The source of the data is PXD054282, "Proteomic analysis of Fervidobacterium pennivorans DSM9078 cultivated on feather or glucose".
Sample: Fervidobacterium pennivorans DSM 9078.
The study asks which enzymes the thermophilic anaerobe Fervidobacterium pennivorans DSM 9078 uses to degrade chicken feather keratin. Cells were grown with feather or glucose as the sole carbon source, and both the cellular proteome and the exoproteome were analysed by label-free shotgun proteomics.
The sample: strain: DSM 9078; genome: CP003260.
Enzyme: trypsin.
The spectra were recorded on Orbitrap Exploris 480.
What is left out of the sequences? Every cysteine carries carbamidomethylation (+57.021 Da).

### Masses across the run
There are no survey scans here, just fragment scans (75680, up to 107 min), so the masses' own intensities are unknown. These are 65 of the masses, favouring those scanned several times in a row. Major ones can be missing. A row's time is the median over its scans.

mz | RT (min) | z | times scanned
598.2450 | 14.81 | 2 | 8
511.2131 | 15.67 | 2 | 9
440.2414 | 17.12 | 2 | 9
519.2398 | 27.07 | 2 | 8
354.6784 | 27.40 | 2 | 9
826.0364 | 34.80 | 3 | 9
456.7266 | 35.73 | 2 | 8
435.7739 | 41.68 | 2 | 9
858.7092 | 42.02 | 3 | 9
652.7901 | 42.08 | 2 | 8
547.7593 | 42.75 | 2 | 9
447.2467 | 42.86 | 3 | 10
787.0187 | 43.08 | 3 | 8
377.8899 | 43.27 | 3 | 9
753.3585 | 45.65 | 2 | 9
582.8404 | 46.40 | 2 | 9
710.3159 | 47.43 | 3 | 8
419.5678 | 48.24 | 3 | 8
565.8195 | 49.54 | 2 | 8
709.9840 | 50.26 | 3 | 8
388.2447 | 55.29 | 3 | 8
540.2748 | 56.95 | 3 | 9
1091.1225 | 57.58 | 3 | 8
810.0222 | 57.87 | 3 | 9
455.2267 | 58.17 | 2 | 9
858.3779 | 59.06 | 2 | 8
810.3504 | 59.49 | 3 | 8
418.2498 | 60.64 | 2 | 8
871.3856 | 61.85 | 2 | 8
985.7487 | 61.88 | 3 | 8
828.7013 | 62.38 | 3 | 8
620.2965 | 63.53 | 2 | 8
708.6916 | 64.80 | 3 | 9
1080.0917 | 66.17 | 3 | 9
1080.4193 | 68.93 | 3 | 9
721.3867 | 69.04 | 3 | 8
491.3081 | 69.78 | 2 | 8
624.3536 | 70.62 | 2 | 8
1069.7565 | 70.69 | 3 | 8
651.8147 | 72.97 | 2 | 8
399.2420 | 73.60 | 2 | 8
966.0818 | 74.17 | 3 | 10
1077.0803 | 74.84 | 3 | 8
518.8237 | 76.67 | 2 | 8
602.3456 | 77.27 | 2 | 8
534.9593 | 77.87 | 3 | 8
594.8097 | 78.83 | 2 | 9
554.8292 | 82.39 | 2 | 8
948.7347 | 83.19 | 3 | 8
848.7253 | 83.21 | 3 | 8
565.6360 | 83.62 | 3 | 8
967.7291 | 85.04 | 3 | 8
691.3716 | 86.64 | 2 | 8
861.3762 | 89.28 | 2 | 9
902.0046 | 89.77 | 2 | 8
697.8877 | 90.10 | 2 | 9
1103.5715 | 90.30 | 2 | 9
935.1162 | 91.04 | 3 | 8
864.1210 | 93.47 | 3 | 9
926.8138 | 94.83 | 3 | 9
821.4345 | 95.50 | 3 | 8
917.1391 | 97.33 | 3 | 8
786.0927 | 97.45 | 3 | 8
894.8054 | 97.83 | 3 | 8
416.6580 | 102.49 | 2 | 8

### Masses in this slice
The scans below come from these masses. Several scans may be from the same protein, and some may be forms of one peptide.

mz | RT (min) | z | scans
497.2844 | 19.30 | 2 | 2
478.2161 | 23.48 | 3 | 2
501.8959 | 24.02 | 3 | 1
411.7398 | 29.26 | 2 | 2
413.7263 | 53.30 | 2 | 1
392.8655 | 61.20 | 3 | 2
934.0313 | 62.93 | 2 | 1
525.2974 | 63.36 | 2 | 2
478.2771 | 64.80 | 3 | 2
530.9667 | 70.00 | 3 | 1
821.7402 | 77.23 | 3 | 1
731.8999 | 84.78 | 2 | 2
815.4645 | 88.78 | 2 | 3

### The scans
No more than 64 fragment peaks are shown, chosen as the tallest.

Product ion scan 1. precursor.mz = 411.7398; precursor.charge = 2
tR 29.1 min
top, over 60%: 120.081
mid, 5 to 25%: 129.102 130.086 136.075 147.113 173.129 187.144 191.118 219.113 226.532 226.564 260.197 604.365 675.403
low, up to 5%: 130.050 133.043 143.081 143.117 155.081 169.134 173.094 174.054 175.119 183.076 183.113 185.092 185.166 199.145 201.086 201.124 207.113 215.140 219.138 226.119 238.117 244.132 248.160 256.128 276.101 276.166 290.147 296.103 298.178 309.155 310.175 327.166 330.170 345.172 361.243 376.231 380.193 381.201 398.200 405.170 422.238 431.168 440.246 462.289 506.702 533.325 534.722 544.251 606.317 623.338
Fragment assignments: y1 (147.113) | y2 (260.197) | y3 (361.243) | y4 (462.289) | y5 (533.325) | y6 (604.365) | y7 (675.403) | b2 (219.113) | b3 (290.147) | y1-H2O (129.102) | y1-NH3 (130.086) | a2 (191.118) | int. AA (143.081) | int. TL-CO (187.144) | int. TL (215.140) | imm(F) (120.081)
Proposed peptide: FAAATTLK, 99%

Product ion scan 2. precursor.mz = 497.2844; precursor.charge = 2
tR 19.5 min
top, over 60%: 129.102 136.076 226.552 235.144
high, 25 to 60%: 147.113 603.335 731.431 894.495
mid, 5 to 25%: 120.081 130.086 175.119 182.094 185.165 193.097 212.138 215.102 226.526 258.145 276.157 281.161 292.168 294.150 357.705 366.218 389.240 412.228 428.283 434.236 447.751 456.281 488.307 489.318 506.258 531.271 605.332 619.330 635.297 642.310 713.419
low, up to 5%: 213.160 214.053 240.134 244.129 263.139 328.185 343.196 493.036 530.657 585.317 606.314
Fragment assignments: y1 (147.113) | y2 (276.157) | y3 (389.240) | y4 (488.307) | y5 (603.335) | y6 (731.431) | y6++ (366.218) | y7 (894.495) | y7++ (447.751) | b2 (263.139) | b4 (506.258) | b5 (605.332) | y1-H2O (129.102) | y1-NH3 (130.086) | y2-H2O (258.145) | y6-H2O (713.419) | y6-NH3++ (357.705) | a2 (235.144) | int. VI-CO (185.165) | int. VI (213.160) | int. DV (215.102) | int. KD (244.129) | int. YK (292.168) | int. DVI (328.185) | int. KDV (343.196) | int. KDVI (456.281) | imm(Y) (136.076)
Proposed peptide: VYKDVIEK, 99%

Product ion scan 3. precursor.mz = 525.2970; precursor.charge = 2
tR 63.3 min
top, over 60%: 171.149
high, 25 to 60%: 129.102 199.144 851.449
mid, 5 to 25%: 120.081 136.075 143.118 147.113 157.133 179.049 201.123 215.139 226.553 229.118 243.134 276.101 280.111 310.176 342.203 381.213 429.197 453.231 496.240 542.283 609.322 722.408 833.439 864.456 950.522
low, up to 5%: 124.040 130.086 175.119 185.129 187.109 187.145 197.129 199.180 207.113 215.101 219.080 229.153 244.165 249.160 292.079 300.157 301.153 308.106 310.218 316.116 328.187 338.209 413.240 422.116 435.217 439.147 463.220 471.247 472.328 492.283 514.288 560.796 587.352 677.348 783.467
Fragment assignments: y1 (147.113) | y2 (310.176) | y3 (381.213) | y4 (496.240) | y5 (609.322) | y6 (722.408) | y7 (851.449) | y8 (950.522) | b2 (199.144) | b3 (328.187) | y1-H2O (129.102) | y1-NH3 (130.086) | y7-H2O (833.439) | a2 (171.149) | int. VE-CO (201.123) | int. EL-CO (215.139) | int. VE (229.118) | int. EL (243.134) | int. LDA (300.157) | int. VEL (342.203) | int. LLDA (413.240) | int. LDAY (463.220) | int. ELLD (471.247) | imm(Y) (136.075)
Proposed peptide: VVELLDAYK, 99%

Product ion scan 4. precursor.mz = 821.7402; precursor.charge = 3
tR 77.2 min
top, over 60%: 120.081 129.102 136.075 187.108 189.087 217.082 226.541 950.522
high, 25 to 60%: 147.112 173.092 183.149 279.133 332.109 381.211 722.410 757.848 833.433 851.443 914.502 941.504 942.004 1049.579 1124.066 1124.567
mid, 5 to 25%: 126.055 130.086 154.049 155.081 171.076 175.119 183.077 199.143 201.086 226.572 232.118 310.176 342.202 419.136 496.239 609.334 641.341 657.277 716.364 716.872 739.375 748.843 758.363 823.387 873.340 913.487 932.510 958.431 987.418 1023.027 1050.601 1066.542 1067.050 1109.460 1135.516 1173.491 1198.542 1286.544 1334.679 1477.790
Against scan 3, this peptide measures about 1413.62 Da heavier. Shared peaks include scan 3's y1, y2, y3, y4, y5, y6, y7 and y8.
Fragment assignments: y1 (147.112) | y2 (310.176) | y3 (381.211) | y4 (496.239) | y5 (609.334) | y6 (722.410) | y7 (851.443) | y8 (950.522) | y9 (1049.579) | y13 (1477.790) | y17++ (941.504) | y18++ (1023.027) | y19++ (1066.542) | y20++ (1124.066) | b2 (217.082) | b3 (332.109) | b4 (419.136) | b8 (873.340) | b12 (1286.544) | y1-H2O (129.102) | y1-NH3 (130.086) | y7-H2O (833.433) | y8-H2O (932.510) | b14-NH3++ (748.843) | a2 (189.087) | int. GP (155.081) | int. VV (199.143) | int. VEL (342.202) | imm(Y) (136.075) | y17++ isotope (942.004) | y19++ isotope (1067.050) | y20++ isotope (1124.567)
Proposed peptide: SEDSYGPHIGENKVVELLDAYK, 99%

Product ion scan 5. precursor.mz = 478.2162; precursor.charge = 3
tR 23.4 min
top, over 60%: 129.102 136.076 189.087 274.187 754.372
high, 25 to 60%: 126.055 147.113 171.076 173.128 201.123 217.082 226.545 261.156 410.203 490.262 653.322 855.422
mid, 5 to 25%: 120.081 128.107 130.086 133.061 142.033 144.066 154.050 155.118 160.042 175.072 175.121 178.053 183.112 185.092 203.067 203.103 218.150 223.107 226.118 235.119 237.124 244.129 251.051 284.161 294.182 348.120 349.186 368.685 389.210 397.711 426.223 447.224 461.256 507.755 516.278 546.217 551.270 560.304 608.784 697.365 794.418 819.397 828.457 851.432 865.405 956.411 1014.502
Relative to scan 4, the neutral mass is about 1030.57 Da lighter. The peaks in common include that scan's b2 and y1. Moved by the same mass, divided by the ion's charge: scan 4's y13 to 447.224 (y4 here), y17++ to 426.223 (y8++ here), y20++ to 608.784 (y11++ here).
Fragment assignments: y1 (147.113) | y2 (261.156) | y4 (447.224) | y5 (560.304) | y6 (697.365) | y6++ (349.186) | y7 (794.418) | y7++ (397.711) | y8 (851.432) | y8++ (426.223) | y9 (1014.502) | y9++ (507.755) | y10++ (551.270) | y11++ (608.784) | b2 (217.082) | y1-H2O (129.102) | y1-NH3 (130.086) | y2-NH3 (244.129) | a2 (189.087) | imm(Y) (136.076)
Proposed peptide: SEDSYGPHIGENK, 99%

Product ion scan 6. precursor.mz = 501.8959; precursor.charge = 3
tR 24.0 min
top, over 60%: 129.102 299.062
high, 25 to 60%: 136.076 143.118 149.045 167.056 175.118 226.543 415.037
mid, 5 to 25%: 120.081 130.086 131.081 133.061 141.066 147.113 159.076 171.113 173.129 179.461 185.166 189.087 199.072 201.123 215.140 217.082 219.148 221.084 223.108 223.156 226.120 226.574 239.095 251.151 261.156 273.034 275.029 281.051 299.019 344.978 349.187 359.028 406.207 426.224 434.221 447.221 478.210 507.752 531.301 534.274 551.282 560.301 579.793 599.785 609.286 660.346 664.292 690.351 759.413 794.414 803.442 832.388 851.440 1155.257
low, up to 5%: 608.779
Against scan 5, the neutral mass is about 71.04 Da heavier. The peaks in common include scan 5's y4, y5, y6++, y7, y8, y8++, y9++ and y11++.
Fragment assignments: y1 (147.113) | y2 (261.156) | y2++ (131.081) | y4 (447.221) | y5 (560.301) | y6++ (349.187) | y7 (794.414) | y8 (851.440) | y8++ (426.224) | y9++ (507.752) | y11++ (608.779) | b2 (159.076) | y1-H2O (129.102) | y1-NH3 (130.086) | y11-H2O++ (599.785) | y12-H2O++ (664.292) | b2-H2O (141.066) | imm(Y) (136.076) | y11++ isotope (609.286)
Proposed peptide: ASEDSYGPHIGENK, 99%

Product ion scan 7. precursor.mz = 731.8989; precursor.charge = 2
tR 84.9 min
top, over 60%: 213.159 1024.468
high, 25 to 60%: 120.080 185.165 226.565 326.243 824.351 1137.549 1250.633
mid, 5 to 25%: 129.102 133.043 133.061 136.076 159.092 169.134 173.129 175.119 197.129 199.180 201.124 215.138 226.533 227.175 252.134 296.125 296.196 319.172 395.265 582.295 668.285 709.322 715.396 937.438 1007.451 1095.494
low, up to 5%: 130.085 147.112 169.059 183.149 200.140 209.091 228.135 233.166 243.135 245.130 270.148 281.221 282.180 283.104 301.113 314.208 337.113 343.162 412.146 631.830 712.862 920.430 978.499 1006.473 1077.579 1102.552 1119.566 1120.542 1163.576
Fragment assignments: y1 (175.119) | y3 (319.172) | y6 (709.322) | y7 (824.351) | y8 (937.438) | y9 (1024.468) | y10 (1137.549) | y11 (1250.633) | b2 (213.159) | b3 (326.243) | y9-NH3 (1007.451) | a2 (185.165) | int. IS-CO (173.129) | int. II-CO (199.180) | int. IS (201.124) | int. II (227.175) | int. IIS-H2O (296.196) | int. IIS (314.208) | int. LDN (343.162) | imm(F) (120.080)
Proposed peptide: VIIISLDNFEGSR, 99%

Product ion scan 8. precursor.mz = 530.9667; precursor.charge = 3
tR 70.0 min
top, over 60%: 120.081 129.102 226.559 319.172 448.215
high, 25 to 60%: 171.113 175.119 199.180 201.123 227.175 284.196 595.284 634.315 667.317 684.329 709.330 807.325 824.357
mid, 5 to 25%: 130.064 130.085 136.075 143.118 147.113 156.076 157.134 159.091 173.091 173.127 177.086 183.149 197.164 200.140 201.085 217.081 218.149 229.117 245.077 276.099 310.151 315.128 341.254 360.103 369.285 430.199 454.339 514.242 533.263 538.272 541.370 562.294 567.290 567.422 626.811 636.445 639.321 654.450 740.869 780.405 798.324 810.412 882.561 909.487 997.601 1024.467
Against scan 7, this peptide measures about 128.10 Da heavier. Shared peaks include scan 7's y1, y3, y6, y7 and y9. Moved by the same mass: that scan's b2 to 341.254 (b3 here), b3 to 454.339 (b4 here).
Fragment assignments: y1 (175.119) | y3 (319.172) | y4 (448.215) | y5 (595.284) | y6 (709.330) | y7 (824.357) | y9 (1024.467) | b3 (341.254) | b4 (454.339) | b5 (567.422) | b6 (654.450) | b8 (882.561) | y7-NH3 (807.325) | b6-H2O (636.445) | imm(F) (120.081)
Proposed peptide: KVIIISLDNFEGSR, 99%

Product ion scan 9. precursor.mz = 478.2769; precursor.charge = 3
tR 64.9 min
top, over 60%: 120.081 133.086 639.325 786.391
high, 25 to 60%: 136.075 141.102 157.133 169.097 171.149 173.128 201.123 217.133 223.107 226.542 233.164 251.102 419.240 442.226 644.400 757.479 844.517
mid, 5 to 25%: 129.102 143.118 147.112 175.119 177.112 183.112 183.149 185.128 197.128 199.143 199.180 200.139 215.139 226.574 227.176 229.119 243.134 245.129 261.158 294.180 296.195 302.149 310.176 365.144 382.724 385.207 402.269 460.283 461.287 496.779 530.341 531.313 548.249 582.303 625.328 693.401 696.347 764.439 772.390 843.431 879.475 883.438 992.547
Compared with scan 3, the neutral mass is about 383.23 Da heavier. Recurring here: scan 3's b2. Moved by the same mass: that scan's y1 to 530.341 (y4 here), y2 to 693.401 (y5 here), y3 to 764.439 (y6 here), y4 to 879.475 (y7 here), y5 to 992.547 (y8 here).
Fragment assignments: y1 (175.119) | y4 (530.341) | y5 (693.401) | y6 (764.439) | y6++ (382.724) | y7 (879.475) | y8 (992.547) | y8++ (496.779) | b2 (199.143) | b3-H2O (310.176) | a2 (171.149) | imm(Y) (136.075)
Proposed peptide: VVELLDAYKLNR, 90%

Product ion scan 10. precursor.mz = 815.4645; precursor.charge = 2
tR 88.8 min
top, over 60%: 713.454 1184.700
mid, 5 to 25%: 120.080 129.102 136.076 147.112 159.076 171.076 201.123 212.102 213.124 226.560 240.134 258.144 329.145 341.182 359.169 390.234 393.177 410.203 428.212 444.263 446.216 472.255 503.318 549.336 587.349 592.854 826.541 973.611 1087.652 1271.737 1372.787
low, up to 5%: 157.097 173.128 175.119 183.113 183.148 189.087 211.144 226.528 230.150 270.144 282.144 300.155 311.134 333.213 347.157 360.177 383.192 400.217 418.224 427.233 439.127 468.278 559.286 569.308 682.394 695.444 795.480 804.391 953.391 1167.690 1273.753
Fragment assignments: y1 (147.112) | y3 (333.213) | y4 (390.234) | y5 (503.318) | y7 (713.454) | y8 (826.541) | y9 (973.611) | y10 (1087.652) | y11 (1184.700) | y11++ (592.854) | y12 (1271.737) | y13 (1372.787) | b2 (159.076) | b3 (258.144) | b8 (804.391) | y1-H2O (129.102) | y7-H2O (695.444) | y11-NH3 (1167.690) | b3-H2O (240.134) | b4-H2O (341.182) | b5-H2O (428.212) | a3 (230.150) | int. GV (157.097) | int. TS-H2O (171.076) | int. VT-CO (173.128) | int. VT-H2O (183.113) | int. IP-CO (183.148) | int. TS (189.087) | int. VT (201.123) | int. IP (211.144) | int. PN (212.102) | int. PNF (359.169) | int. PLIGS (468.278) | int. PNFI (472.255) | int. PNFIP (569.308) | int. PNFIPL (682.394) | imm(F) (120.080)
Proposed peptide: TGVTSPNFIPLIGSVK, 99%

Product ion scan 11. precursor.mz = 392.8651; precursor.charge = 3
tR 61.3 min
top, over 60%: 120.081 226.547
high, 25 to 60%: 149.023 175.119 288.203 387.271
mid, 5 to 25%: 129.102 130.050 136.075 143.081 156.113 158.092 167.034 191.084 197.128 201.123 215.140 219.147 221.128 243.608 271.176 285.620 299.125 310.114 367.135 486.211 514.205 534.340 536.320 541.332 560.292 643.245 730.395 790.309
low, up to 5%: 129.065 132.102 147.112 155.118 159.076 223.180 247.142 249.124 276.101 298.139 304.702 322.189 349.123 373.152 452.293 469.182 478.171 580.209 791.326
Fragment assignments: y1 (175.119) | y2 (288.203) | y3 (387.271) | y4 (534.340) | b3 (310.114) | b4 (367.135) | b5 (514.205) | b6 (643.245) | b7 (790.309) | y1-NH3 (158.092) | y2-NH3 (271.176) | b4-H2O (349.123) | a5 (486.211) | int. FV-CO (219.147) | int. FV (247.142) | imm(F) (120.081)
Proposed peptide: GDHGFEFVLR, 99%

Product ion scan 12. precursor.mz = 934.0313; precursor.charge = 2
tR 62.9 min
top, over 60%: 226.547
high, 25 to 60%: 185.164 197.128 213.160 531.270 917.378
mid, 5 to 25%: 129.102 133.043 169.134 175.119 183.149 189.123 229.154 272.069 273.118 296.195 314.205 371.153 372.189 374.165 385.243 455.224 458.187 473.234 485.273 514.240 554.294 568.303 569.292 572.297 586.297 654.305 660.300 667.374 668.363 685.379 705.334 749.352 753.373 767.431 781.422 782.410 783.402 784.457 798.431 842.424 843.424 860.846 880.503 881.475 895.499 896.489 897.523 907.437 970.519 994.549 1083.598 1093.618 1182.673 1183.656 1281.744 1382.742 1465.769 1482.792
Fragment assignments: nothing assigned
Proposed peptide: no confident match

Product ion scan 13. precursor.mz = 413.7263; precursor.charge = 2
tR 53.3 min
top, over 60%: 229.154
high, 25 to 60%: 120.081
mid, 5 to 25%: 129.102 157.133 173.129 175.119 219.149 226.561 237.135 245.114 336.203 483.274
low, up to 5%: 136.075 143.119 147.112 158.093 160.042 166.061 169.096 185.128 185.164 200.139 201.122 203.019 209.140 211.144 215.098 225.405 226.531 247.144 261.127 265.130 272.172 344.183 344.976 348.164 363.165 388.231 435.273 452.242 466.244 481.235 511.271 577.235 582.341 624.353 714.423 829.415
Fragment assignments: y2 (245.114) | y3 (344.183) | y4 (481.235) | b2 (247.144) | b4 (483.274) | b5 (582.341) | a2 (219.149) | int. VVH (336.203) | int. VVHV (435.273) | imm(F) (120.081)
Proposed peptide: FVVHVPE, 50%; alternatively something unlisted, 50%

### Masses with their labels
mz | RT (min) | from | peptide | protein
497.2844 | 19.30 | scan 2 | VYKDVIEK | PAS domain S-box (H9UEK5)
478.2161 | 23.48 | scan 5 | SEDSYGPHIGENK | PAS domain S-box (H9UEK5)
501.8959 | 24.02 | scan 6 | ASEDSYGPHIGENK | PAS domain S-box (H9UEK5)
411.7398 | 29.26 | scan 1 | FAAATTLK | Esterase/lipase (H9UCR5)
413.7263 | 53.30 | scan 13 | FVVHVPE (only a guess) | PAS domain S-box (H9UEK5), if the peptide is right
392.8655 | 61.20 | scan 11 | GDHGFEFVLR | Esterase/lipase (H9UCR5)
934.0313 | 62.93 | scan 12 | unassigned | -
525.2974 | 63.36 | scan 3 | VVELLDAYK | PAS domain S-box (H9UEK5)
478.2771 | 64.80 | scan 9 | VVELLDAYKLNR | PAS domain S-box (H9UEK5)
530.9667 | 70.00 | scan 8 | KVIIISLDNFEGSR | PAS domain S-box (H9UEK5)
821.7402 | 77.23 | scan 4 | SEDSYGPHIGENKVVELLDAYK | PAS domain S-box (H9UEK5)
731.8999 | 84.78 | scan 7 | VIIISLDNFEGSR | PAS domain S-box (H9UEK5)
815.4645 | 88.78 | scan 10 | TGVTSPNFIPLIGSVK | PAS domain S-box (H9UEK5)

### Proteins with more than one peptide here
- Scans 1 and 11: 2 peptides of Esterase/lipase (Ferpe_1220, H9UCR5). These scans cover residues 231-238 and 302-311 of its 331 residues.
- Scans 2, 3, 4, 5, 6, 7, 8, 9 and 10: 9 peptides of PAS domain S-box (Ferpe_1899, H9UEK5). These scans cover residues 240-247, 314-339, 350-365 and 370-383 of its 408 residues. Scan 13 may belong here too.